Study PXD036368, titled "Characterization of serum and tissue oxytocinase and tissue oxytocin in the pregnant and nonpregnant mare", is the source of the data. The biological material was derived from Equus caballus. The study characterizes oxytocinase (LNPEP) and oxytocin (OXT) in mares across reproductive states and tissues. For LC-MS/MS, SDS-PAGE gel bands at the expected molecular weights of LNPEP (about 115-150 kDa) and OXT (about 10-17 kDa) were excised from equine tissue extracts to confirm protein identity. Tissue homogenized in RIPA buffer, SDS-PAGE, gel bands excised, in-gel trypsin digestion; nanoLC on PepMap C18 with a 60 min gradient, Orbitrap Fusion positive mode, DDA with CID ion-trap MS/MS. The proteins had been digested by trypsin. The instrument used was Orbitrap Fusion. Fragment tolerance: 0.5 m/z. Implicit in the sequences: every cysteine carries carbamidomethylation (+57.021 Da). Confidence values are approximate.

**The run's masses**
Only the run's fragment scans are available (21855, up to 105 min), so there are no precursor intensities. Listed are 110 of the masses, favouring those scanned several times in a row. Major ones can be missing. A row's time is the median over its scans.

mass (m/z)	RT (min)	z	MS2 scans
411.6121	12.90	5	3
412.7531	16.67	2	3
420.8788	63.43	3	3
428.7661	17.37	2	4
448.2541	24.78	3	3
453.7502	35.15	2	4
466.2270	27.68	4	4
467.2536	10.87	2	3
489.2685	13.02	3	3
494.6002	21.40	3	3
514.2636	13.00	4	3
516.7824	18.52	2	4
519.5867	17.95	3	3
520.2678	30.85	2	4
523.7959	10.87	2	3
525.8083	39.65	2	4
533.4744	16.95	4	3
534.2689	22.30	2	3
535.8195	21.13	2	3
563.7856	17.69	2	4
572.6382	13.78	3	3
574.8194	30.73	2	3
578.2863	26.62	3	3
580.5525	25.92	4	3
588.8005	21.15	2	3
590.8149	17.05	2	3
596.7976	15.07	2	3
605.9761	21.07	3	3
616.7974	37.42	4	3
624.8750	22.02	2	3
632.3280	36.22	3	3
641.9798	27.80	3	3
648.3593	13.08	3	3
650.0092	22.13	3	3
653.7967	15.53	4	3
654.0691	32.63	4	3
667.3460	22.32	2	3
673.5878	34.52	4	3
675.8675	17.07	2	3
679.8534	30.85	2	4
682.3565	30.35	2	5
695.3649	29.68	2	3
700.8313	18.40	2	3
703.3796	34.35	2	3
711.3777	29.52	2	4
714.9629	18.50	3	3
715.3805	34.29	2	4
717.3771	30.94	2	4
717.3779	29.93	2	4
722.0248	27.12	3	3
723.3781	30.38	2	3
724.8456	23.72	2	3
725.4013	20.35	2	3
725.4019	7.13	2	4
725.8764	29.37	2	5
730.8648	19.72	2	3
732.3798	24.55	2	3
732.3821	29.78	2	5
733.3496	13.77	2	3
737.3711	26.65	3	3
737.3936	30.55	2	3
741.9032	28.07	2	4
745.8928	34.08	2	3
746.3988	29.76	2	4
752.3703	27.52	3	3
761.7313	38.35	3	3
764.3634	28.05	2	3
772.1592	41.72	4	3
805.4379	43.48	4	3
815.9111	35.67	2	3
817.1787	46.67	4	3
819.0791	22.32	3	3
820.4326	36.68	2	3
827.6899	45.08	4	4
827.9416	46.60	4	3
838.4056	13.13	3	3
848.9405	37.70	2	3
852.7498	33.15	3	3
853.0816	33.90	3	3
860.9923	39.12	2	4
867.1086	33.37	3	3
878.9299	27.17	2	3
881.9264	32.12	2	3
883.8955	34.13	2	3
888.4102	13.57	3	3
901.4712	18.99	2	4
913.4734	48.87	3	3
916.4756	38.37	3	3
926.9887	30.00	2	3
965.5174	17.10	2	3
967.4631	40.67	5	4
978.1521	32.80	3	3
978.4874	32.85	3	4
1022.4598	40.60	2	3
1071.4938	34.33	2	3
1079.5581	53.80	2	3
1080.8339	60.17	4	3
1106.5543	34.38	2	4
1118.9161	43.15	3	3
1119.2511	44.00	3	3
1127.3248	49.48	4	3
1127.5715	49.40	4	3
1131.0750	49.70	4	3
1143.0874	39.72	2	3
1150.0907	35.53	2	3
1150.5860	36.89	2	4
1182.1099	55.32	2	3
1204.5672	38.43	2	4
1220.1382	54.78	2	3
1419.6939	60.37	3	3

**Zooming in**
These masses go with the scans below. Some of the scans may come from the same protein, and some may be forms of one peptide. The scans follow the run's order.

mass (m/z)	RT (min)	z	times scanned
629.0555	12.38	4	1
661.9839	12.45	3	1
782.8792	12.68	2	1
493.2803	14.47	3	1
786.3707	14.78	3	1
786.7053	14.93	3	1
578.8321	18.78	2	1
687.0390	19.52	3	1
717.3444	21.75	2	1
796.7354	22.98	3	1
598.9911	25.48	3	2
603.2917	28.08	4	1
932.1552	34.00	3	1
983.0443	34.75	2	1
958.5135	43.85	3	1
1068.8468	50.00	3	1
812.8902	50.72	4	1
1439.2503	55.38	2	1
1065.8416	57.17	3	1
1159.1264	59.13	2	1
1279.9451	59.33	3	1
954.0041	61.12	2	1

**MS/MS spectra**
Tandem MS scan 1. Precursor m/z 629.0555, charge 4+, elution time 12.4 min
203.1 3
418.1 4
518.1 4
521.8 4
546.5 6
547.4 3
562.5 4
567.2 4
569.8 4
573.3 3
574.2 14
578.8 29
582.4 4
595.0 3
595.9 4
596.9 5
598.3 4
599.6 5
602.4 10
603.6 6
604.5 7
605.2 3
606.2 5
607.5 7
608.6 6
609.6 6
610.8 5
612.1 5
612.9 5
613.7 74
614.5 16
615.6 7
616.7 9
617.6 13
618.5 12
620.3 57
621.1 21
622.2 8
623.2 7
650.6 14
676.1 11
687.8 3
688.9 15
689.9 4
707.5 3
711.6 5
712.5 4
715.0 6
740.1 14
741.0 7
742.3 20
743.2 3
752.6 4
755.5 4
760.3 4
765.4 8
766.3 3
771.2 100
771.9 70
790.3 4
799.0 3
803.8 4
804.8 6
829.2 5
Proposed peptide: TTSCDTKLQGAVCGGNSGPPPPRR [very high, 99%]
Fragment matches:
203.1 3 b(2)
418.1 4 ?
518.1 4 ?
521.8 4 ?
546.5 6 ?
547.4 3 ?
562.5 4 ?
567.2 4 ?
569.8 4 ?
573.3 3 ?
574.2 14 y(17)+++
578.8 29 ?
582.4 4 ?
595.0 3 ?
595.9 4 ?
596.9 5 ?
598.3 4 ?
599.6 5 ?
602.4 10 ?
603.6 6 ?
604.5 7 ?
605.2 3 ?
606.2 5 ?
607.5 7 ?
608.6 6 ?
609.6 6 ?
610.8 5 ?
612.1 5 ?
612.9 5 ?
613.7 74 ?
614.5 16 ?
615.6 7 ?
616.7 9 y(18)+++
617.6 13 y(12)-H2O++
618.5 12 ?
620.3 57 ?
621.1 21 ?
622.2 8 ?
623.2 7 ?
650.6 14 y(19)+++
676.1 11 y(13)++
687.8 3 ?
688.9 15 y(20)+++
689.9 4 ?
707.5 3 ?
711.6 5 ?
712.5 4 ?
715.0 6 ?
740.1 14 y(15)++
741.0 7 ?
742.3 20 y(21)+++
743.2 3 ?
752.6 4 ?
755.5 4 ?
760.3 4 ?
765.4 8 ?
766.3 3 ?
771.2 100 y(22)+++
771.9 70 ?
790.3 4 ?
799.0 3 ?
803.8 4 ?
804.8 6 ?
829.2 5 ?

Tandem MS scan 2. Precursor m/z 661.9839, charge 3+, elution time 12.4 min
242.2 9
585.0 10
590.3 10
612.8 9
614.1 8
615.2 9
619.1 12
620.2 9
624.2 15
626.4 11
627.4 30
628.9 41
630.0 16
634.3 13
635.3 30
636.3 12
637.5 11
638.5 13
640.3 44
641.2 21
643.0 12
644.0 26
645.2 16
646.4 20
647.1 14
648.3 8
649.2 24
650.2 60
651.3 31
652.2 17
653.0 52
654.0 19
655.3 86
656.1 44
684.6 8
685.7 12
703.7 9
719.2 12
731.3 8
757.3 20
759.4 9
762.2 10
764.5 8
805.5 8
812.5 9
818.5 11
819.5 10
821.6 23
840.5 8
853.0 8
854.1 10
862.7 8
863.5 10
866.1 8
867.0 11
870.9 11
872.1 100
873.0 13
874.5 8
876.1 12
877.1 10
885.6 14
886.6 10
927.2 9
Proposed peptide: LKTEGSDLCDKVSEM[Oxidation]QK [high, 90%]
Fragment matches:
242.2 9 b(2)
585.0 10 ?
590.3 10 ?
612.8 9 ?
614.1 8 ?
615.2 9 ?
619.1 12 ?
620.2 9 ?
624.2 15 ?
626.4 11 ?
627.4 30 y(10)++
628.9 41 ?
630.0 16 ?
634.3 13 ?
635.3 30 ?
636.3 12 ?
637.5 11 ?
638.5 13 ?
640.3 44 ?
641.2 21 ?
643.0 12 ?
644.0 26 ?
645.2 16 ?
646.4 20 ?
647.1 14 ?
648.3 8 ?
649.2 24 ?
650.2 60 ?
651.3 31 ?
652.2 17 ?
653.0 52 ?
654.0 19 ?
655.3 86 ?
656.1 44 ?
684.6 8 ?
685.7 12 ?
703.7 9 ?
719.2 12 ?
731.3 8 b(7)
757.3 20 ?
759.4 9 ?
762.2 10 ?
764.5 8 ?
805.5 8 ?
812.5 9 ?
818.5 11 ?
819.5 10 ?
821.6 23 y(14)++
840.5 8 ?
853.0 8 ?
854.1 10 ?
862.7 8 ?
863.5 10 ?
866.1 8 ?
867.0 11 ?
870.9 11 ?
872.1 100 y(15)++
873.0 13 ?
874.5 8 ?
876.1 12 ?
877.1 10 ?
885.6 14 ?
886.6 10 ?
927.2 9 ?

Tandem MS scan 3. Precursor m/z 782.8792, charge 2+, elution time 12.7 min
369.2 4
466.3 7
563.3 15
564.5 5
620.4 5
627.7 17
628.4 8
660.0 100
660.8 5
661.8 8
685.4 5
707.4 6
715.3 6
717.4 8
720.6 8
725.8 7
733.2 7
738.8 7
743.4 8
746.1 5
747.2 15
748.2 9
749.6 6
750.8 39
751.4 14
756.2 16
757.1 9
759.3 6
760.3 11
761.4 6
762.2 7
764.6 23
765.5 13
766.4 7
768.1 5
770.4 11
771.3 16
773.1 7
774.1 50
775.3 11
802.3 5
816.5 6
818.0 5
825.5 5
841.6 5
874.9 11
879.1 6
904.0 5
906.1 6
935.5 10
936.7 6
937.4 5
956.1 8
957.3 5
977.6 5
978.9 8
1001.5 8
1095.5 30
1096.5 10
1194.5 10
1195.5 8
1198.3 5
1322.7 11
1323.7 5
Proposed peptide: LQ[Deamidated]GAVCGGNSGPPPPR [low, 50%] / LQGAVCGGN[Deamidated]SGPPPPR [very low, 25%] / LQGAVCGGNSGPPPPR at M+1 [very low, 10%]
Fragment matches, assuming the first:
369.2 4 y(3)
466.3 7 y(4)
563.3 15 y(5)
564.5 5 y(5) isotope
620.4 5 y(6)
627.7 17 ?
628.4 8 ?
660.0 100 ?
660.8 5 ?
661.8 8 y(14)++
685.4 5 ?
707.4 6 y(7)
715.3 6 ?
717.4 8 ?
720.6 8 ?
725.8 7 ?
733.2 7 ?
738.8 7 ?
743.4 8 ?
746.1 5 ?
747.2 15 ?
748.2 9 ?
749.6 6 ?
750.8 39 ?
751.4 14 ?
756.2 16 ?
757.1 9 ?
759.3 6 ?
760.3 11 ?
761.4 6 ?
762.2 7 ?
764.6 23 ?
765.5 13 ?
766.4 7 ?
768.1 5 ?
770.4 11 ?
771.3 16 ?
773.1 7 ?
774.1 50 parent-H2O++
775.3 11 ?
802.3 5 ?
816.5 6 ?
818.0 5 ?
825.5 5 ?
841.6 5 ?
874.9 11 ?
879.1 6 ?
904.0 5 ?
906.1 6 ?
935.5 10 y(10)
936.7 6 y(10) isotope
937.4 5 ?
956.1 8 ?
957.3 5 ?
977.6 5 ?
978.9 8 ?
1001.5 8 ?
1095.5 30 y(11)
1096.5 10 y(11) isotope
1194.5 10 y(12)
1195.5 8 y(12) isotope
1198.3 5 ?
1322.7 11 y(14)
1323.7 5 y(14) isotope

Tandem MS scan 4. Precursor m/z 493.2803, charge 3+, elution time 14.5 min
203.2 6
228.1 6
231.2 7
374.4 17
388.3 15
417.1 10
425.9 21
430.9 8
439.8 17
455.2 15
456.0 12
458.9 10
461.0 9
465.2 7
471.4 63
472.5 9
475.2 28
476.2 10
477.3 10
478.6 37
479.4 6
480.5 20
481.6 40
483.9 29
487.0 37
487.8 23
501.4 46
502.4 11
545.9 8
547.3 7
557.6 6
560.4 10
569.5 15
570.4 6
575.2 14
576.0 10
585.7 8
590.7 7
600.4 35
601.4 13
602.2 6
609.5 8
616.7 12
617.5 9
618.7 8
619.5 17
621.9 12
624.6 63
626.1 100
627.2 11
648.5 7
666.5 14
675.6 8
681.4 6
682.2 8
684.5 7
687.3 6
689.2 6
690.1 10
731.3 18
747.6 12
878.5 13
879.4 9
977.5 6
Proposed peptide: TEKENEFVLIKK [very high, 99%]
Fragment matches:
203.2 6 a(2)
228.1 6 ?
231.2 7 b(2)
374.4 17 y(6)++
388.3 15 y(3)
417.1 10 ?
425.9 21 ?
430.9 8 ?
439.8 17 b(7)++
455.2 15 ?
456.0 12 ?
458.9 10 ?
461.0 9 ?
465.2 7 ?
471.4 63 ?
472.5 9 ?
475.2 28 ?
476.2 10 ?
477.3 10 ?
478.6 37 ?
479.4 6 ?
480.5 20 ?
481.6 40 ?
483.9 29 ?
487.0 37 ?
487.8 23 ?
501.4 46 y(4)
502.4 11 y(4) isotope
545.9 8 b(9)++
547.3 7 ?
557.6 6 ?
560.4 10 y(9)++
569.5 15 ?
570.4 6 ?
575.2 14 ?
576.0 10 ?
585.7 8 ?
590.7 7 ?
600.4 35 y(5)
601.4 13 y(5) isotope
602.2 6 ?
609.5 8 ?
616.7 12 ?
617.5 9 ?
618.7 8 ?
619.5 17 ?
621.9 12 ?
624.6 63 y(10)++
626.1 100 ?
627.2 11 ?
648.5 7 ?
666.5 14 b(11)++
675.6 8 ?
681.4 6 ?
682.2 8 ?
684.5 7 ?
687.3 6 ?
689.2 6 y(11)++
690.1 10 ?
731.3 18 b(6)
747.6 12 y(6)
878.5 13 b(7)
879.4 9 b(7) isotope
977.5 6 b(8)

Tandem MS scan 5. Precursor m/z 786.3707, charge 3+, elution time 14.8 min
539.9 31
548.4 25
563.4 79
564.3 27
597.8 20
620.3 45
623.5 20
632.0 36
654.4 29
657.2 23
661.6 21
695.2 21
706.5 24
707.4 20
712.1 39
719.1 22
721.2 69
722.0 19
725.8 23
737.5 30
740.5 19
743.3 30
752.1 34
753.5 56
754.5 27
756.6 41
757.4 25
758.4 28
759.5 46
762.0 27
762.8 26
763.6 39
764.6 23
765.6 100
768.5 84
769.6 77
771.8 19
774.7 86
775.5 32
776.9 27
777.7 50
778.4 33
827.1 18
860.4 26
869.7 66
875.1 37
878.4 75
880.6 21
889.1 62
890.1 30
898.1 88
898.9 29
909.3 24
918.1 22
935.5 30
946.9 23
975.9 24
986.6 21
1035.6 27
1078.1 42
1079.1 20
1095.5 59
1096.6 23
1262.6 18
Proposed peptide: TTSCDTKLQGAVCGGNSGPPPPR [very high, 99%]
Fragment matches:
539.9 31 ?
548.4 25 y(11)++
563.4 79 y(5)
564.3 27 y(5) isotope
597.8 20 y(12)++
620.3 45 y(6)
623.5 20 ?
632.0 36 b(12)++
654.4 29 ?
657.2 23 ?
661.6 21 ?
695.2 21 ?
706.5 24 ?
707.4 20 ?
712.1 39 b(13)++
719.1 22 y(21)+++
721.2 69 ?
722.0 19 ?
725.8 23 y(15)++
737.5 30 ?
740.5 19 b(14)++
743.3 30 ?
752.1 34 ?
753.5 56 ?
754.5 27 ?
756.6 41 ?
757.4 25 ?
758.4 28 ?
759.5 46 ?
762.0 27 ?
762.8 26 ?
763.6 39 ?
764.6 23 ?
765.6 100 ?
768.5 84 ?
769.6 77 ?
771.8 19 ?
774.7 86 ?
775.5 32 ?
776.9 27 ?
777.7 50 ?
778.4 33 ?
827.1 18 ?
860.4 26 y(9)-H2O or b(17)-H2O++
869.7 66 b(17)++
875.1 37 ?
878.4 75 y(9)
880.6 21 ?
889.1 62 ?
890.1 30 ?
898.1 88 b(18)++
898.9 29 ?
909.3 24 ?
918.1 22 ?
935.5 30 y(10)
946.9 23 b(19)++
975.9 24 ?
986.6 21 ?
1035.6 27 b(9)
1078.1 42 y(21)++
1079.1 20 ?
1095.5 59 y(11)
1096.6 23 y(11) isotope
1262.6 18 b(12)

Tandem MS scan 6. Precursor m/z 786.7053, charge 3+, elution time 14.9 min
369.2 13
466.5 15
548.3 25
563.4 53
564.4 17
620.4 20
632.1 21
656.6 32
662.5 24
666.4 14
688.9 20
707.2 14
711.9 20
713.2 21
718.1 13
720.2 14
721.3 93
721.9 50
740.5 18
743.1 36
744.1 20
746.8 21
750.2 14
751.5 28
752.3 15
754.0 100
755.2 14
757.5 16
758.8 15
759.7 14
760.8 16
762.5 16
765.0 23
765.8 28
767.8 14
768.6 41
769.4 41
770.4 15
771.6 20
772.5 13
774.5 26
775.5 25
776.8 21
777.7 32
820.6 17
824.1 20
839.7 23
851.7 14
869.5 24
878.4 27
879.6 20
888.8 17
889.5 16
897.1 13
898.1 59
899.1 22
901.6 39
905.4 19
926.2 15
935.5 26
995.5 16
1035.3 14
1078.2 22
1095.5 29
Proposed peptide: TTSCDTKLQGAVCGGNSGPPPPR at M+1 [very high, 99%]
Fragment matches:
369.2 13 y(3)
466.5 15 y(4)
548.3 25 y(11)++
563.4 53 y(5)
564.4 17 y(5) isotope
620.4 20 y(6)
632.1 21 b(12)++
656.6 32 ?
662.5 24 ?
666.4 14 b(6)
688.9 20 ?
707.2 14 ?
711.9 20 b(13)++
713.2 21 ?
718.1 13 ?
720.2 14 ?
721.3 93 ?
721.9 50 ?
740.5 18 b(14)++
743.1 36 ?
744.1 20 ?
746.8 21 ?
750.2 14 ?
751.5 28 ?
752.3 15 ?
754.0 100 ?
755.2 14 ?
757.5 16 ?
758.8 15 ?
759.7 14 ?
760.8 16 ?
762.5 16 ?
765.0 23 ?
765.8 28 ?
767.8 14 ?
768.6 41 b(15)++
769.4 41 ?
770.4 15 ?
771.6 20 ?
772.5 13 ?
774.5 26 ?
775.5 25 ?
776.8 21 ?
777.7 32 ?
820.6 17 ?
824.1 20 ?
839.7 23 ?
851.7 14 ?
869.5 24 b(17)++
878.4 27 y(9)
879.6 20 ?
888.8 17 ?
889.5 16 ?
897.1 13 y(18)++
898.1 59 b(18)++
899.1 22 ?
901.6 39 ?
905.4 19 ?
926.2 15 ?
935.5 26 y(10)
995.5 16 ?
1035.3 14 ?
1078.2 22 y(21)++
1095.5 29 y(11)

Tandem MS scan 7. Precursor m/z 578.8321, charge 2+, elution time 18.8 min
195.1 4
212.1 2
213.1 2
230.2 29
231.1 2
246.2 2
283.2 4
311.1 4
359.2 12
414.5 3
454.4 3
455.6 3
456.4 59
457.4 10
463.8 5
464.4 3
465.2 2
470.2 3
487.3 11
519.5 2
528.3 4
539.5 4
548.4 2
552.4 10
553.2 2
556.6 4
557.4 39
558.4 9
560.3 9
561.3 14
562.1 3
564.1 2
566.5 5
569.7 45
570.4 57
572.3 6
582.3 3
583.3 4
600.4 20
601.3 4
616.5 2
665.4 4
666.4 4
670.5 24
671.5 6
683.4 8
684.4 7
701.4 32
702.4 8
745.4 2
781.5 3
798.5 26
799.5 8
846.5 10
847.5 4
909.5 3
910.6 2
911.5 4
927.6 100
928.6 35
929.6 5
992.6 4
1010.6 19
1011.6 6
Proposed peptide: TQEQLTPLVK [very high, 99%]
Fragment matches:
195.1 4 ?
212.1 2 b(2)-H2O
213.1 2 ?
230.2 29 b(2)
231.1 2 ?
246.2 2 y(2)
283.2 4 ?
311.1 4 ?
359.2 12 b(3)
414.5 3 ?
454.4 3 ?
455.6 3 ?
456.4 59 y(4)
457.4 10 y(4) isotope
463.8 5 ?
464.4 3 y(8)++
465.2 2 ?
470.2 3 b(4)-NH3
487.3 11 b(4)
519.5 2 ?
528.3 4 ?
539.5 4 ?
548.4 2 ?
552.4 10 ?
553.2 2 ?
556.6 4 ?
557.4 39 y(5)
558.4 9 y(5) isotope
560.3 9 ?
561.3 14 ?
562.1 3 ?
564.1 2 ?
566.5 5 ?
569.7 45 parent-H2O++
570.4 57 ?
572.3 6 a(5)
582.3 3 b(5)-H2O
583.3 4 b(5)-NH3
600.4 20 b(5)
601.3 4 b(5) isotope
616.5 2 ?
665.4 4 ?
666.4 4 ?
670.5 24 y(6)
671.5 6 y(6) isotope
683.4 8 b(6)-H2O
684.4 7 ?
701.4 32 b(6)
702.4 8 b(6) isotope
745.4 2 ?
781.5 3 ?
798.5 26 y(7)
799.5 8 y(7) isotope
846.5 10 ?
847.5 4 ?
909.5 3 y(8)-H2O
910.6 2 ?
911.5 4 b(8)
927.6 100 y(8)
928.6 35 y(8) isotope
929.6 5 ?
992.6 4 b(9)-H2O
1010.6 19 b(9)
1011.6 6 b(9) isotope

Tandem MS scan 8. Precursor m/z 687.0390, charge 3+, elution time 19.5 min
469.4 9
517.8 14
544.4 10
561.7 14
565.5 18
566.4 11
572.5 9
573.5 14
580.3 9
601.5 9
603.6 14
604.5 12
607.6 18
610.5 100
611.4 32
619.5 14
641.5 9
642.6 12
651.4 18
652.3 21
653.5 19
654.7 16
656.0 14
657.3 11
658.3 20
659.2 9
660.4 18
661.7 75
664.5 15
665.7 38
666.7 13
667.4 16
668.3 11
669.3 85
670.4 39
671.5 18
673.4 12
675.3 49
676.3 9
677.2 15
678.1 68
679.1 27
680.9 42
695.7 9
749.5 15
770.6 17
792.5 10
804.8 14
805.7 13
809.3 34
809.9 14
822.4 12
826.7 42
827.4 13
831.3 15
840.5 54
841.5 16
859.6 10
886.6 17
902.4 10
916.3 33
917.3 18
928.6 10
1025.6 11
Proposed peptide: KKPNATAEPPPPDVWANVK [high, 90%]
Fragment matches:
469.4 9 b(9)++
517.8 14 b(10)++
544.4 10 ?
561.7 14 ?
565.5 18 ?
566.4 11 ?
572.5 9 ?
573.5 14 ?
580.3 9 ?
601.5 9 ?
603.6 14 ?
604.5 12 ?
607.6 18 ?
610.5 100 y(11)++
611.4 32 ?
619.5 14 ?
641.5 9 ?
642.6 12 ?
651.4 18 ?
652.3 21 ?
653.5 19 ?
654.7 16 ?
656.0 14 ?
657.3 11 ?
658.3 20 ?
659.2 9 ?
660.4 18 ?
661.7 75 ?
664.5 15 ?
665.7 38 ?
666.7 13 ?
667.4 16 ?
668.3 11 ?
669.3 85 ?
670.4 39 ?
671.5 18 ?
673.4 12 ?
675.3 49 y(12)++
676.3 9 ?
677.2 15 ?
678.1 68 ?
679.1 27 ?
680.9 42 ?
695.7 9 ?
749.5 15 ?
770.6 17 ?
792.5 10 ?
804.8 14 ?
805.7 13 ?
809.3 34 ?
809.9 14 ?
822.4 12 ?
826.7 42 ?
827.4 13 ?
831.3 15 y(7)
840.5 54 b(8)
841.5 16 b(8) isotope
859.6 10 ?
886.6 17 ?
902.4 10 ?
916.3 33 ?
917.3 18 ?
928.6 10 y(8)
1025.6 11 y(9)

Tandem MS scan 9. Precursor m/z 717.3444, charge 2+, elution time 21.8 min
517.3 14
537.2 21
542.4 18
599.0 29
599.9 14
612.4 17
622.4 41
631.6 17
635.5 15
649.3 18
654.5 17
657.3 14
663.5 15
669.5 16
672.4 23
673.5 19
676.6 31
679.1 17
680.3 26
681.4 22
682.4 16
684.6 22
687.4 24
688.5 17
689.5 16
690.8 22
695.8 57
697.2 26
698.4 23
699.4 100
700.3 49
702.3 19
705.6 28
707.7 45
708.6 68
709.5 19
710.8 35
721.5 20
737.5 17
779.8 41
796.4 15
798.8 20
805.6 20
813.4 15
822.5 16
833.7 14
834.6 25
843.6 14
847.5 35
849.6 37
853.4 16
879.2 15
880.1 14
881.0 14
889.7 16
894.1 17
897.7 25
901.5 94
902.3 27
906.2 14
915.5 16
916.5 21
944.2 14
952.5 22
Proposed peptide: not identified

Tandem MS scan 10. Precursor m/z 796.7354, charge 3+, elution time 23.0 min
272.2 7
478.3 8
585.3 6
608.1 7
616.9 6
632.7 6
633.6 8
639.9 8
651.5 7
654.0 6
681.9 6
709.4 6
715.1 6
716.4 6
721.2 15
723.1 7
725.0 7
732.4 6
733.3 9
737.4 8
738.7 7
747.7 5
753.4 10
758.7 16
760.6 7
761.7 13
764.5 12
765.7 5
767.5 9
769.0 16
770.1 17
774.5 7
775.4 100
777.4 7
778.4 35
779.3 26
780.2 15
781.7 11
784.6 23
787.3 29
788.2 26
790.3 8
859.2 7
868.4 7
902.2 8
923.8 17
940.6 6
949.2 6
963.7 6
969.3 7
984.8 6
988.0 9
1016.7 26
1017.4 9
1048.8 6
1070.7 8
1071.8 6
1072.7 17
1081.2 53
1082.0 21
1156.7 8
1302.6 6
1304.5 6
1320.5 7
Proposed peptide: LLEGEESRLESGM[Oxidation]QNLSIHTK at M+1 [very high, 99%]
Fragment matches:
272.2 7 ?
478.3 8 ?
585.3 6 y(5)
608.1 7 ?
616.9 6 ?
632.7 6 ?
633.6 8 ?
639.9 8 ?
651.5 7 ?
654.0 6 ?
681.9 6 ?
709.4 6 ?
715.1 6 ?
716.4 6 ?
721.2 15 y(19)+++
723.1 7 ?
725.0 7 ?
732.4 6 ?
733.3 9 ?
737.4 8 y(13)++
738.7 7 ?
747.7 5 ?
753.4 10 ?
758.7 16 ?
760.6 7 ?
761.7 13 ?
764.5 12 ?
765.7 5 ?
767.5 9 ?
769.0 16 ?
770.1 17 ?
774.5 7 ?
775.4 100 ?
777.4 7 ?
778.4 35 ?
779.3 26 ?
780.2 15 ?
781.7 11 ?
784.6 23 ?
787.3 29 ?
788.2 26 ?
790.3 8 ?
859.2 7 y(15)++
868.4 7 ?
902.2 8 b(16)++
923.8 17 y(16)++
940.6 6 y(8)
949.2 6 ?
963.7 6 ?
969.3 7 ?
984.8 6 ?
988.0 9 y(17)++
1016.7 26 y(18)++
1017.4 9 ?
1048.8 6 ?
1070.7 8 b(19)++
1071.8 6 ?
1072.7 17 ?
1081.2 53 y(19)++
1082.0 21 ?
1156.7 8 b(10)
1302.6 6 ?
1304.5 6 ?
1320.5 7 ?

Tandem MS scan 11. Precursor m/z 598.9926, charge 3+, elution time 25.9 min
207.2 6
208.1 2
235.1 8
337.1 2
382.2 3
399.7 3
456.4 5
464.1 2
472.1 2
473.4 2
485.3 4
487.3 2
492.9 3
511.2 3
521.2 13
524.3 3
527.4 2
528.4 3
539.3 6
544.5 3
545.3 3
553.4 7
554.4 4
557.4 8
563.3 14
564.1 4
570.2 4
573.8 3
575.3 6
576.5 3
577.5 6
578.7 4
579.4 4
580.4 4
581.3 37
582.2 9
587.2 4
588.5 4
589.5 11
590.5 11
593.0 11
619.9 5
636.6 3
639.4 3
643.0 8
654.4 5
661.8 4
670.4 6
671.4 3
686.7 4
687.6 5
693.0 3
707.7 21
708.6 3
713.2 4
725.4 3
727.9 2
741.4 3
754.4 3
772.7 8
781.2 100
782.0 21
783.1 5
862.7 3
Proposed peptide: AYFEKTQEQLTPLVK [very high, 99%]
Fragment matches:
207.2 6 a(2)
208.1 2 ?
235.1 8 b(2)
337.1 2 ?
382.2 3 b(3)
399.7 3 ?
456.4 5 y(4)
464.1 2 ?
472.1 2 ?
473.4 2 ?
485.3 4 ?
487.3 2 ?
492.9 3 ?
511.2 3 b(4)
521.2 13 y(13)+++
524.3 3 ?
527.4 2 ?
528.4 3 ?
539.3 6 ?
544.5 3 ?
545.3 3 ?
553.4 7 ?
554.4 4 ?
557.4 8 y(5)
563.3 14 b(9)++
564.1 4 ?
570.2 4 ?
573.8 3 ?
575.3 6 ?
576.5 3 ?
577.5 6 ?
578.7 4 ?
579.4 4 ?
580.4 4 ?
581.3 37 ?
582.2 9 ?
587.2 4 ?
588.5 4 ?
589.5 11 ?
590.5 11 ?
593.0 11 parent-H2O+++
619.9 5 ?
636.6 3 ?
639.4 3 b(5)
643.0 8 y(11)++
654.4 5 ?
661.8 4 ?
670.4 6 ?
671.4 3 ?
686.7 4 ?
687.6 5 ?
693.0 3 ?
707.7 21 y(12)++
708.6 3 ?
713.2 4 ?
725.4 3 ?
727.9 2 ?
741.4 3 ?
754.4 3 ?
772.7 8 ?
781.2 100 y(13)++
782.0 21 ?
783.1 5 ?
862.7 3 ?

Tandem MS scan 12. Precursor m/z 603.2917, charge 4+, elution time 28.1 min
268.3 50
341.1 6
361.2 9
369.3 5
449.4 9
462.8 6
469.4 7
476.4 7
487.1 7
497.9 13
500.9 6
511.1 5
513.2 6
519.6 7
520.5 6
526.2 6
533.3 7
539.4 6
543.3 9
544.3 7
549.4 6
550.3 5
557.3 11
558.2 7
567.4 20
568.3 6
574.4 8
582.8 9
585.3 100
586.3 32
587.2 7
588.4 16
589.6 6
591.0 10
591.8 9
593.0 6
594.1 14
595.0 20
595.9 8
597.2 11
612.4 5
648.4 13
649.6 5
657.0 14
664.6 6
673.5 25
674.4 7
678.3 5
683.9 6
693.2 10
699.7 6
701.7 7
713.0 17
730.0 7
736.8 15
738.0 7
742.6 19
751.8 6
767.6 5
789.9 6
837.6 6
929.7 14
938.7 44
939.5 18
Proposed peptide: GQEQHWWIGLHTAESDGRFR [very high, 99%]
Fragment matches:
268.3 50 y(4)++
341.1 6 ?
361.2 9 ?
369.3 5 ?
449.4 9 y(12)+++
462.8 6 ?
469.4 7 ?
476.4 7 ?
487.1 7 ?
497.9 13 ?
500.9 6 ?
511.1 5 ?
513.2 6 ?
519.6 7 ?
520.5 6 ?
526.2 6 ?
533.3 7 ?
539.4 6 ?
543.3 9 ?
544.3 7 ?
549.4 6 ?
550.3 5 ?
557.3 11 ?
558.2 7 ?
567.4 20 ?
568.3 6 ?
574.4 8 ?
582.8 9 ?
585.3 100 ?
586.3 32 ?
587.2 7 ?
588.4 16 y(10)++
589.6 6 ?
591.0 10 ?
591.8 9 ?
593.0 6 ?
594.1 14 ?
595.0 20 ?
595.9 8 ?
597.2 11 ?
612.4 5 ?
648.4 13 ?
649.6 5 ?
657.0 14 y(16)+++
664.6 6 ?
673.5 25 y(12)++
674.4 7 ?
678.3 5 ?
683.9 6 ?
693.2 10 ?
699.7 6 ?
701.7 7 ?
713.0 17 ?
730.0 7 y(13)++
736.8 15 ?
738.0 7 ?
742.6 19 y(18)+++
751.8 6 ?
767.6 5 ?
789.9 6 ?
837.6 6 b(14)++
929.7 14 ?
938.7 44 b(16)++
939.5 18 ?

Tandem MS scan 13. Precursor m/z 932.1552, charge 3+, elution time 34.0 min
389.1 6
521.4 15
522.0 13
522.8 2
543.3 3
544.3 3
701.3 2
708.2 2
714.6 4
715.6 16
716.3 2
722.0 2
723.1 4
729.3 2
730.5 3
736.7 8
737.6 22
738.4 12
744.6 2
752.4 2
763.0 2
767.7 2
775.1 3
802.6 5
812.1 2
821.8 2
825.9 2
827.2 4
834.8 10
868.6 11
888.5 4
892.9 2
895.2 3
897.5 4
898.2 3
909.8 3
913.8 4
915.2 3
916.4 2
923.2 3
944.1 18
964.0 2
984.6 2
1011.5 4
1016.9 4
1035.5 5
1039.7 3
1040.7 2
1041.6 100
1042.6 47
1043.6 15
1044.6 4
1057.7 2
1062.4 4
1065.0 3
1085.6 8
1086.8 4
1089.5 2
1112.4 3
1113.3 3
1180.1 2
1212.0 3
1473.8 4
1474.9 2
Proposed peptide: none found

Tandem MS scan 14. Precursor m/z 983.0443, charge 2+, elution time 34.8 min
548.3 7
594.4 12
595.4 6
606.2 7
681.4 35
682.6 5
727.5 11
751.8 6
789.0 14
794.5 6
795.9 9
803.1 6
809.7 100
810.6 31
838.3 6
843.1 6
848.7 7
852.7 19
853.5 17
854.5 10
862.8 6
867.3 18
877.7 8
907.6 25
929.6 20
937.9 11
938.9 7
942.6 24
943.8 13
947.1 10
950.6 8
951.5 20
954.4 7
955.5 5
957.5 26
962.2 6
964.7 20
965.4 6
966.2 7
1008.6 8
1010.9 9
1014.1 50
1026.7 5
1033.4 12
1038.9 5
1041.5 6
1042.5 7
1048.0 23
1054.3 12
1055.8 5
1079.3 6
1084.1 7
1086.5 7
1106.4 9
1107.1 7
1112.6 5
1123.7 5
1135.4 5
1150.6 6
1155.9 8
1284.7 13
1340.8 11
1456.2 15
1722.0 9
Proposed peptide: VYLSHNQLSEIPLNLPK [high, 90%]
Fragment matches:
548.3 7 ?
594.4 12 ?
595.4 6 ?
606.2 7 ?
681.4 35 y(6)
682.6 5 y(6) isotope
727.5 11 ?
751.8 6 ?
789.0 14 ?
794.5 6 y(7)
795.9 9 y(14)++ or b(14)-H2O++
803.1 6 ?
809.7 100 ?
810.6 31 ?
838.3 6 ?
843.1 6 ?
848.7 7 ?
852.7 19 ?
853.5 17 ?
854.5 10 ?
862.8 6 ?
867.3 18 ?
877.7 8 ?
907.6 25 ?
929.6 20 ?
937.9 11 ?
938.9 7 ?
942.6 24 ?
943.8 13 ?
947.1 10 ?
950.6 8 ?
951.5 20 ?
954.4 7 ?
955.5 5 ?
957.5 26 ?
962.2 6 ?
964.7 20 ?
965.4 6 ?
966.2 7 ?
1008.6 8 ?
1010.9 9 ?
1014.1 50 ?
1026.7 5 ?
1033.4 12 ?
1038.9 5 ?
1041.5 6 ?
1042.5 7 b(9)
1048.0 23 ?
1054.3 12 ?
1055.8 5 ?
1079.3 6 ?
1084.1 7 ?
1086.5 7 ?
1106.4 9 ?
1107.1 7 ?
1112.6 5 ?
1123.7 5 y(10)
1135.4 5 ?
1150.6 6 ?
1155.9 8 ?
1284.7 13 b(11)
1340.8 11 ?
1456.2 15 ?
1722.0 9 b(15)

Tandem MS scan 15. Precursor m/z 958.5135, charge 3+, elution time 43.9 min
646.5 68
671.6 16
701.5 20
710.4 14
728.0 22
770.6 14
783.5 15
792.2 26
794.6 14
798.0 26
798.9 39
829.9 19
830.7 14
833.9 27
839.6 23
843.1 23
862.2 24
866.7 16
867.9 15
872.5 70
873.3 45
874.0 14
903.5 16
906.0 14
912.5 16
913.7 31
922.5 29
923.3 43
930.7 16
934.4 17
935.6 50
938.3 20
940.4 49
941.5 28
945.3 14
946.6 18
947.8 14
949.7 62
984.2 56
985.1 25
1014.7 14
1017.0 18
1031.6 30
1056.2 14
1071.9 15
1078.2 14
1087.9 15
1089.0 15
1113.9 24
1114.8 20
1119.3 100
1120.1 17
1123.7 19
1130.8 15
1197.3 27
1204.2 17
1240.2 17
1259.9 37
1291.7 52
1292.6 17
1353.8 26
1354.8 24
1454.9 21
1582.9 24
Proposed peptide: ISVIVETVYTHVLQPYPTQITQSEK [high, 90%]
Fragment matches:
646.5 68 y(11)++
671.6 16 b(12)++
701.5 20 ?
710.4 14 y(12)++
728.0 22 b(13)++
770.6 14 ?
783.5 15 ?
792.2 26 b(14)++
794.6 14 ?
798.0 26 ?
798.9 39 ?
829.9 19 ?
830.7 14 ?
833.9 27 ?
839.6 23 ?
843.1 23 ?
862.2 24 ?
866.7 16 ?
867.9 15 ?
872.5 70 ?
873.3 45 ?
874.0 14 ?
903.5 16 ?
906.0 14 ?
912.5 16 ?
913.7 31 ?
922.5 29 b(16)++
923.3 43 ?
930.7 16 ?
934.4 17 y(8)
935.6 50 y(16)++
938.3 20 ?
940.4 49 ?
941.5 28 ?
945.3 14 ?
946.6 18 ?
947.8 14 ?
949.7 62 ?
984.2 56 ?
985.1 25 ?
1014.7 14 ?
1017.0 18 y(17)++
1031.6 30 y(9)
1056.2 14 ?
1071.9 15 ?
1078.2 14 ?
1087.9 15 ?
1089.0 15 ?
1113.9 24 ?
1114.8 20 ?
1119.3 100 ?
1120.1 17 ?
1123.7 19 ?
1130.8 15 ?
1197.3 27 ?
1204.2 17 ?
1240.2 17 ?
1259.9 37 ?
1291.7 52 y(11)
1292.6 17 y(11) isotope
1353.8 26 ?
1354.8 24 ?
1454.9 21 b(13)
1582.9 24 b(14)

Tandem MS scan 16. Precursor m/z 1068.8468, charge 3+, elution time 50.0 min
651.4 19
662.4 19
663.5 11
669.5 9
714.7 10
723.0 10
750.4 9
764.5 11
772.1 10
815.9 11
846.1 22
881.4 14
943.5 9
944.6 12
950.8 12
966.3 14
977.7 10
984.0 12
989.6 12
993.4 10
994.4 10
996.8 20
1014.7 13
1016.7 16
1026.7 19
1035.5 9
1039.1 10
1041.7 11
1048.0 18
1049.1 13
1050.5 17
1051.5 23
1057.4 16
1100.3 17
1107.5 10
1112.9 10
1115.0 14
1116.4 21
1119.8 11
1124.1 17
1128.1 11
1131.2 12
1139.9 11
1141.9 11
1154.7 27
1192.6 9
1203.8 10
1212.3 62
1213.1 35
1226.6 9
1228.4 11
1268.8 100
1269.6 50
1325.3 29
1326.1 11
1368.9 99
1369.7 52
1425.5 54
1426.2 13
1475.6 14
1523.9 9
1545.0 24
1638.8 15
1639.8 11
Proposed peptide: AGGAVLSILDEM[Oxidation]ENVFVWEHLQSSEGQSR [high, 90%]
Fragment matches:
651.4 19 b(8)-H2O
662.4 19 ?
663.5 11 ?
669.5 9 b(8)
714.7 10 ?
723.0 10 ?
750.4 9 y(7)
764.5 11 ?
772.1 10 ?
815.9 11 ?
846.1 22 ?
881.4 14 b(17)++
943.5 9 ?
944.6 12 ?
950.8 12 ?
966.3 14 ?
977.7 10 ?
984.0 12 ?
989.6 12 ?
993.4 10 ?
994.4 10 ?
996.8 20 ?
1014.7 13 ?
1016.7 16 y(17)++
1026.7 19 b(11)
1035.5 9 ?
1039.1 10 b(19)++
1041.7 11 ?
1048.0 18 ?
1049.1 13 ?
1050.5 17 ?
1051.5 23 ?
1057.4 16 ?
1100.3 17 ?
1107.5 10 b(20)++
1112.9 10 ?
1115.0 14 ?
1116.4 21 ?
1119.8 11 ?
1124.1 17 ?
1128.1 11 ?
1131.2 12 ?
1139.9 11 ?
1141.9 11 ?
1154.7 27 y(19)++
1192.6 9 ?
1203.8 10 ?
1212.3 62 y(20)++
1213.1 35 ?
1226.6 9 ?
1228.4 11 b(22)++
1268.8 100 y(21)++
1269.6 50 ?
1325.3 29 y(22)++
1326.1 11 ?
1368.9 99 y(23)++
1369.7 52 ?
1425.5 54 y(24)++
1426.2 13 ?
1475.6 14 ?
1523.9 9 ?
1545.0 24 ?
1638.8 15 ?
1639.8 11 ?

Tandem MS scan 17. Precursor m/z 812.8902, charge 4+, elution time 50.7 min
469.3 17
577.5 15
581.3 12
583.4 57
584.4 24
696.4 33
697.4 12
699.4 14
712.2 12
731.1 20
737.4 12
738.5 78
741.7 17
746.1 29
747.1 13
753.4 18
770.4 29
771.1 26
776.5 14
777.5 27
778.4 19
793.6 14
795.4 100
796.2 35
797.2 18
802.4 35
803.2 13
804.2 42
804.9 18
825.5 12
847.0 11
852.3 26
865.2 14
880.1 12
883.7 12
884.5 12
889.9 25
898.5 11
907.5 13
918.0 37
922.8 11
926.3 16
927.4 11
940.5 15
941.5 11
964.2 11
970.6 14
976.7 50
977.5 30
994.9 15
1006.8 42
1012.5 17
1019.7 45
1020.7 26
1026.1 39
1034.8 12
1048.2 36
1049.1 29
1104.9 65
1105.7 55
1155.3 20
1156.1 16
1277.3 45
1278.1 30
Proposed peptide: DVDEAYM[Oxidation]NKVELESRLEGLTDEINFFR [very high, 99%]
Fragment matches:
469.3 17 y(3)
577.5 15 ?
581.3 12 ?
583.4 57 y(4)
584.4 24 y(4) isotope
696.4 33 y(5)
697.4 12 y(5) isotope
699.4 14 ?
712.2 12 ?
731.1 20 ?
737.4 12 ?
738.5 78 ?
741.7 17 ?
746.1 29 ?
747.1 13 ?
753.4 18 ?
770.4 29 ?
771.1 26 ?
776.5 14 ?
777.5 27 ?
778.4 19 ?
793.6 14 ?
795.4 100 ?
796.2 35 ?
797.2 18 ?
802.4 35 ?
803.2 13 ?
804.2 42 ?
804.9 18 ?
825.5 12 y(6)
847.0 11 ?
852.3 26 ?
865.2 14 ?
880.1 12 ?
883.7 12 ?
884.5 12 ?
889.9 25 ?
898.5 11 b(15)++
907.5 13 y(22)+++
918.0 37 ?
922.8 11 ?
926.3 16 ?
927.4 11 ?
940.5 15 y(7)
941.5 11 y(7) isotope
964.2 11 ?
970.6 14 ?
976.7 50 b(25)+++
977.5 30 ?
994.9 15 ?
1006.8 42 ?
1012.5 17 ?
1019.7 45 b(17)++
1020.7 26 ?
1026.1 39 ?
1034.8 12 y(17)++
1048.2 36 b(18)++
1049.1 29 ?
1104.9 65 b(19)++
1105.7 55 ?
1155.3 20 b(20)++
1156.1 16 ?
1277.3 45 b(22)++
1278.1 30 ?

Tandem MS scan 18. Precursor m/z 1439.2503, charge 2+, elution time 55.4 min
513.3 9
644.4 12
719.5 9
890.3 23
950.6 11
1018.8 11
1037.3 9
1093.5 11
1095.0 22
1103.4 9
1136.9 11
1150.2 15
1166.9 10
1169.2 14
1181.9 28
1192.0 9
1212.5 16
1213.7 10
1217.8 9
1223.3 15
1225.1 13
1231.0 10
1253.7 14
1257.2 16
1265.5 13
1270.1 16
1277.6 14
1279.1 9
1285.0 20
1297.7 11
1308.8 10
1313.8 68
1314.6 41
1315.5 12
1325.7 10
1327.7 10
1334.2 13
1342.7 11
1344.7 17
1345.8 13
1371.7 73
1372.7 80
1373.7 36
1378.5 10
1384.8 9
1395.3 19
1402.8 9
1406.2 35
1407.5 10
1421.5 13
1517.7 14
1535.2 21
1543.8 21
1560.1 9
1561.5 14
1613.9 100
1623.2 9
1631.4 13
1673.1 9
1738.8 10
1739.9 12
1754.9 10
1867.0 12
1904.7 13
Proposed peptide: SPPGGGAVRGGGAAAGAVGDPASSLGLTWARR at M+1 [high, 85%]
Fragment matches:
513.3 9 ?
644.4 12 ?
719.5 9 ?
890.3 23 ?
950.6 11 b(12)
1018.8 11 ?
1037.3 9 ?
1093.5 11 ?
1095.0 22 ?
1103.4 9 ?
1136.9 11 ?
1150.2 15 ?
1166.9 10 ?
1169.2 14 ?
1181.9 28 ?
1192.0 9 ?
1212.5 16 y(26)++
1213.7 10 ?
1217.8 9 y(11)
1223.3 15 ?
1225.1 13 ?
1231.0 10 ?
1253.7 14 ?
1257.2 16 ?
1265.5 13 ?
1270.1 16 ?
1277.6 14 ?
1279.1 9 ?
1285.0 20 ?
1297.7 11 y(12)-NH3
1308.8 10 ?
1313.8 68 ?
1314.6 41 ?
1315.5 12 ?
1325.7 10 ?
1327.7 10 ?
1334.2 13 ?
1342.7 11 ?
1344.7 17 ?
1345.8 13 ?
1371.7 73 ?
1372.7 80 b(18)-H2O
1373.7 36 b(18)-H2O isotope
1378.5 10 ?
1384.8 9 ?
1395.3 19 y(31)++
1402.8 9 ?
1406.2 35 ?
1407.5 10 ?
1421.5 13 ?
1517.7 14 ?
1535.2 21 ?
1543.8 21 ?
1560.1 9 ?
1561.5 14 ?
1613.9 100 ?
1623.2 9 ?
1631.4 13 ?
1673.1 9 ?
1738.8 10 ?
1739.9 12 ?
1754.9 10 ?
1867.0 12 ?
1904.7 13 ?

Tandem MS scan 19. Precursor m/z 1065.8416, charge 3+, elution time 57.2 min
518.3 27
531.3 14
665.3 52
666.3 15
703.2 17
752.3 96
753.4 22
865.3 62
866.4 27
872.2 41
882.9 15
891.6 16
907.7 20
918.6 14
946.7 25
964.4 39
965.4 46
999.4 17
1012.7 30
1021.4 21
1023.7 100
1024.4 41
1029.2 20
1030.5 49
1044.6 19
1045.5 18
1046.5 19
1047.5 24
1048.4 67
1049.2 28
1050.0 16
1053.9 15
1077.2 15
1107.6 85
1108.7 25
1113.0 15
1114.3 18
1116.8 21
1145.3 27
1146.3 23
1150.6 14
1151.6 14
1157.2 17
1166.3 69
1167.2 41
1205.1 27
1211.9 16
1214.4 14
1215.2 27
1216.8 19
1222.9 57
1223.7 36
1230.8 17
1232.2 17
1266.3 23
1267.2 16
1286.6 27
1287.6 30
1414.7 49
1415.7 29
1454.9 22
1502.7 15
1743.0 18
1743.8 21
Proposed peptide: [Gln->pyro-Glu]-QLYEEEIRELQSQISDTSVVLSM[Oxidation]DNNR [high, 90%]
Fragment matches:
518.3 27 y(4)
531.3 14 ?
665.3 52 y(5)
666.3 15 y(5) isotope
703.2 17 ?
752.3 96 y(6)
753.4 22 y(6) isotope
865.3 62 y(7)
866.4 27 y(7) isotope
872.2 41 b(14)++
882.9 15 ?
891.6 16 y(16)++
907.7 20 ?
918.6 14 ?
946.7 25 ?
964.4 39 y(8)
965.4 46 ?
999.4 17 ?
1012.7 30 ?
1021.4 21 ?
1023.7 100 b(17)++
1024.4 41 ?
1029.2 20 ?
1030.5 49 ?
1044.6 19 b(8)
1045.5 18 ?
1046.5 19 y(9)-NH3
1047.5 24 ?
1048.4 67 ?
1049.2 28 ?
1050.0 16 ?
1053.9 15 ?
1077.2 15 ?
1107.6 85 b(19)-H2O++
1108.7 25 ?
1113.0 15 ?
1114.3 18 ?
1116.8 21 b(19)++
1145.3 27 ?
1146.3 23 ?
1150.6 14 y(10)
1151.6 14 ?
1157.2 17 b(20)-H2O++
1166.3 69 b(20)++
1167.2 41 ?
1205.1 27 ?
1211.9 16 ?
1214.4 14 ?
1215.2 27 ?
1216.8 19 ?
1222.9 57 b(21)++
1223.7 36 ?
1230.8 17 ?
1232.2 17 ?
1266.3 23 b(22)++
1267.2 16 ?
1286.6 27 b(10)
1287.6 30 ?
1414.7 49 b(11)
1415.7 29 b(11) isotope
1454.9 22 ?
1502.7 15 ?
1743.0 18 b(14)
1743.8 21 b(14) isotope

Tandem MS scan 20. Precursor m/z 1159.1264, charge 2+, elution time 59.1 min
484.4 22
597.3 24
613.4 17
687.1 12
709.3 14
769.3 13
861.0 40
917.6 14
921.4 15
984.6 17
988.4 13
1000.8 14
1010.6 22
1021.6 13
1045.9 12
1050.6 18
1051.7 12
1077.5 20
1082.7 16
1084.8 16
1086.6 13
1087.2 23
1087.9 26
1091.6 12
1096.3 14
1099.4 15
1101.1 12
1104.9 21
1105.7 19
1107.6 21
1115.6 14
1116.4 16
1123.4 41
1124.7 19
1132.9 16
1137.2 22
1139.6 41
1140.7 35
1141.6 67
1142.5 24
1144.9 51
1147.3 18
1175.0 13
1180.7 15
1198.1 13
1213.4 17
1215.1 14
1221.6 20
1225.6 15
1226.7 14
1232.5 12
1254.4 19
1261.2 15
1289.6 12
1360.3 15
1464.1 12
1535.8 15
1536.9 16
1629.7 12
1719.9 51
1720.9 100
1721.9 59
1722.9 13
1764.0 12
Proposed peptide: LLAWLPSPALYGLAIDSSCIR at M+1 [low, 50%]
Fragment matches:
484.4 22 b(4)
597.3 24 b(5)
613.4 17 ?
687.1 12 ?
709.3 14 ?
769.3 13 ?
861.0 40 ?
917.6 14 ?
921.4 15 y(8)
984.6 17 ?
988.4 13 ?
1000.8 14 ?
1010.6 22 ?
1021.6 13 ?
1045.9 12 y(19)++
1050.6 18 ?
1051.7 12 ?
1077.5 20 ?
1082.7 16 ?
1084.8 16 ?
1086.6 13 ?
1087.2 23 ?
1087.9 26 ?
1091.6 12 y(10)
1096.3 14 ?
1099.4 15 ?
1101.1 12 ?
1104.9 21 ?
1105.7 19 ?
1107.6 21 ?
1115.6 14 ?
1116.4 16 ?
1123.4 41 ?
1124.7 19 ?
1132.9 16 ?
1137.2 22 ?
1139.6 41 ?
1140.7 35 ?
1141.6 67 ?
1142.5 24 ?
1144.9 51 ?
1147.3 18 ?
1175.0 13 ?
1180.7 15 ?
1198.1 13 ?
1213.4 17 ?
1215.1 14 ?
1221.6 20 ?
1225.6 15 b(11)
1226.7 14 b(11) isotope
1232.5 12 ?
1254.4 19 y(11)
1261.2 15 ?
1289.6 12 ?
1360.3 15 ?
1464.1 12 ?
1535.8 15 y(14)
1536.9 16 y(14) isotope
1629.7 12 ?
1719.9 51 y(16)
1720.9 100 ?
1721.9 59 ?
1722.9 13 ?
1764.0 12 b(17)-H2O

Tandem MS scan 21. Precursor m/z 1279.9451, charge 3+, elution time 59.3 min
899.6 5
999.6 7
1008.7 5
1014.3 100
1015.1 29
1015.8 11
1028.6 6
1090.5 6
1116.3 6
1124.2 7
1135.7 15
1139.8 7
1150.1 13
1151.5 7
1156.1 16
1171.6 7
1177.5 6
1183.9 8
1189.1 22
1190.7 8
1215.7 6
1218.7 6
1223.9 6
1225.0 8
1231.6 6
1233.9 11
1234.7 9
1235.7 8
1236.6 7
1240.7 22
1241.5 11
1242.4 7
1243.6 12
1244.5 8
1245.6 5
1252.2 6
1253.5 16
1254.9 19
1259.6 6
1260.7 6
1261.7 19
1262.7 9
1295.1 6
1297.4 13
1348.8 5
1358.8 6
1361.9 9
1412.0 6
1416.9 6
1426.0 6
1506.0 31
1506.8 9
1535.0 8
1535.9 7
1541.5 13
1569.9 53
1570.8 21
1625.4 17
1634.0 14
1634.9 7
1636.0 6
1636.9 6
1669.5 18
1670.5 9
Proposed peptide: SWVQAQGACQELGAQLLSLASYEEEHFVANM[Oxidation]LNK [high, 90%]
Fragment matches:
899.6 5 ?
999.6 7 y(17)++
1008.7 5 ?
1014.3 100 ?
1015.1 29 ?
1015.8 11 ?
1028.6 6 ?
1090.5 6 ?
1116.3 6 ?
1124.2 7 ?
1135.7 15 ?
1139.8 7 ?
1150.1 13 ?
1151.5 7 ?
1156.1 16 y(31)+++
1171.6 7 ?
1177.5 6 ?
1183.9 8 ?
1189.1 22 y(32)+++
1190.7 8 ?
1215.7 6 ?
1218.7 6 y(10)
1223.9 6 ?
1225.0 8 ?
1231.6 6 ?
1233.9 11 ?
1234.7 9 ?
1235.7 8 ?
1236.6 7 ?
1240.7 22 y(22)++
1241.5 11 ?
1242.4 7 ?
1243.6 12 ?
1244.5 8 ?
1245.6 5 ?
1252.2 6 ?
1253.5 16 ?
1254.9 19 ?
1259.6 6 ?
1260.7 6 ?
1261.7 19 ?
1262.7 9 ?
1295.1 6 ?
1297.4 13 y(23)++
1348.8 5 ?
1358.8 6 ?
1361.9 9 y(24)++
1412.0 6 ?
1416.9 6 ?
1426.0 6 y(25)++
1506.0 31 y(26)++
1506.8 9 ?
1535.0 8 ?
1535.9 7 ?
1541.5 13 y(27)++
1569.9 53 y(28)++
1570.8 21 ?
1625.4 17 ?
1634.0 14 y(29)++
1634.9 7 ?
1636.0 6 ?
1636.9 6 ?
1669.5 18 y(30)++
1670.5 9 ?

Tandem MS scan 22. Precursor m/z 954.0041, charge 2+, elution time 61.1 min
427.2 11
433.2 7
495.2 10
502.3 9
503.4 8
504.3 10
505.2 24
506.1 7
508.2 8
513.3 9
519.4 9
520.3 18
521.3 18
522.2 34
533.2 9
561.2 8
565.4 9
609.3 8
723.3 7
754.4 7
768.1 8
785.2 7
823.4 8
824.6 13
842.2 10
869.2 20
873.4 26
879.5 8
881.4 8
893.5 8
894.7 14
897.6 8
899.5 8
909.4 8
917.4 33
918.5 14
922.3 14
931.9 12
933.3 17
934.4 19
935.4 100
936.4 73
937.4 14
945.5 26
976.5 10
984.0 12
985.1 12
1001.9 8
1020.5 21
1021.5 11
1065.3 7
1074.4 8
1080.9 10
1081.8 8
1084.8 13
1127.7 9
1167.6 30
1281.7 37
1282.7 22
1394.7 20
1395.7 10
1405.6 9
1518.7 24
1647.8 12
Proposed peptide: IGNDLLNFFSHFIELK [very high, 99%]
Fragment matches:
427.2 11 ?
433.2 7 ?
495.2 10 b(5)-H2O
502.3 9 y(4)
503.4 8 ?
504.3 10 ?
505.2 24 ?
506.1 7 ?
508.2 8 ?
513.3 9 b(5)
519.4 9 ?
520.3 18 ?
521.3 18 ?
522.2 34 ?
533.2 9 ?
561.2 8 ?
565.4 9 ?
609.3 8 b(6)-NH3
723.3 7 b(7)-NH3
754.4 7 y(12)++
768.1 8 ?
785.2 7 ?
823.4 8 ?
824.6 13 b(14)++
842.2 10 ?
869.2 20 y(14)++
873.4 26 y(7)
879.5 8 ?
881.4 8 ?
893.5 8 ?
894.7 14 ?
897.6 8 y(15)++
899.5 8 ?
909.4 8 ?
917.4 33 ?
918.5 14 ?
922.3 14 ?
931.9 12 ?
933.3 17 ?
934.4 19 ?
935.4 100 ?
936.4 73 ?
937.4 14 ?
945.5 26 ?
976.5 10 ?
984.0 12 ?
985.1 12 ?
1001.9 8 ?
1020.5 21 y(8)
1021.5 11 y(8) isotope
1065.3 7 ?
1074.4 8 ?
1080.9 10 ?
1081.8 8 ?
1084.8 13 ?
1127.7 9 ?
1167.6 30 y(9)
1281.7 37 y(10)
1282.7 22 y(10) isotope
1394.7 20 y(11)
1395.7 10 y(11) isotope
1405.6 9 b(12)
1518.7 24 b(13)
1647.8 12 b(14)

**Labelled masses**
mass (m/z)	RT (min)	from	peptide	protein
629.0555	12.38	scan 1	TTSCDTKLQGAVCGGNSGPPPPRR	MRC2
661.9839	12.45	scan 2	LKTEGSDLCDKVSEM[Oxidation]QK	RPN1
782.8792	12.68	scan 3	LQ[Deamidated]GAVCGGNSGPPPPR (modification uncertain)	MRC2
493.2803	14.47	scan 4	TEKENEFVLIKK	KRT8 (or a close relative)
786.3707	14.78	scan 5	TTSCDTKLQGAVCGGNSGPPPPR	MRC2
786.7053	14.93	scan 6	TTSCDTKLQGAVCGGNSGPPPPR at M+1	MRC2
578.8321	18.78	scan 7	TQEQLTPLVK	APOA2
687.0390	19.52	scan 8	KKPNATAEPPPPDVWANVK	MRC2
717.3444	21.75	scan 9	not assigned	-
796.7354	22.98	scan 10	LLEGEESRLESGM[Oxidation]QNLSIHTK at M+1	KRT8 (or a close relative)
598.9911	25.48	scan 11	AYFEKTQEQLTPLVK	APOA2
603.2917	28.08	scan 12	GQEQHWWIGLHTAESDGRFR	MRC2
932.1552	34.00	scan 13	not assigned	-
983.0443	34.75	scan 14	VYLSHNQLSEIPLNLPK	ASPN
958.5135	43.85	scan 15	ISVIVETVYTHVLQPYPTQITQSEK	RPN1
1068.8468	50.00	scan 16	AGGAVLSILDEM[Oxidation]ENVFVWEHLQSSEGQSR	MRC2
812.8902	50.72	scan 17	DVDEAYM[Oxidation]NKVELESRLEGLTDEINFFR	KRT8 (or a close relative)
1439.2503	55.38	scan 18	SPPGGGAVRGGGAAAGAVGDPASSLGLTWARR at M+1	-
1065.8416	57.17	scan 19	[Gln->pyro-Glu]-QLYEEEIRELQSQISDTSVVLSM[Oxidation]DNNR	KRT8 (or a close relative)
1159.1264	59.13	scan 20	LLAWLPSPALYGLAIDSSCIR at M+1 (uncertain)	SLCO2A1, if the peptide is right
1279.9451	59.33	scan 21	SWVQAQGACQELGAQLLSLASYEEEHFVANM[Oxidation]LNK	MRC2
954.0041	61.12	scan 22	IGNDLLNFFSHFIELK	APOA2

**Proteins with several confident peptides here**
- Scans 1, 3, 5, 6, 8, 12, 16 and 21: 7 peptides of C-type mannose receptor 2 (MRC2, F6SEM5). These scans cover residues 330-348, 665-698, 851-870, 1200-1223 and 1267-1295 of its 1456 residues.
- Scans 2 and 15: 2 peptides of Dolichyl-diphosphooligosaccharide--protein glycosyltransferase subunit 1 (RPN1, A0A3Q2HGV6). These scans cover residues 129-153 and 555-571 of its 625 residues.
- Scans 4, 10, 17 and 19: 4 peptides of Keratin, type II cytoskeletal 8 (KRT8, F6WKL7). These scans cover residues 193-258 and 400-420 of its 492 residues.
- Scans 7, 11 and 22: 3 peptides of Apolipoprotein A-II (APOA2, P83704). These scans cover residues 40-54 and 56-71 of its 76 residues.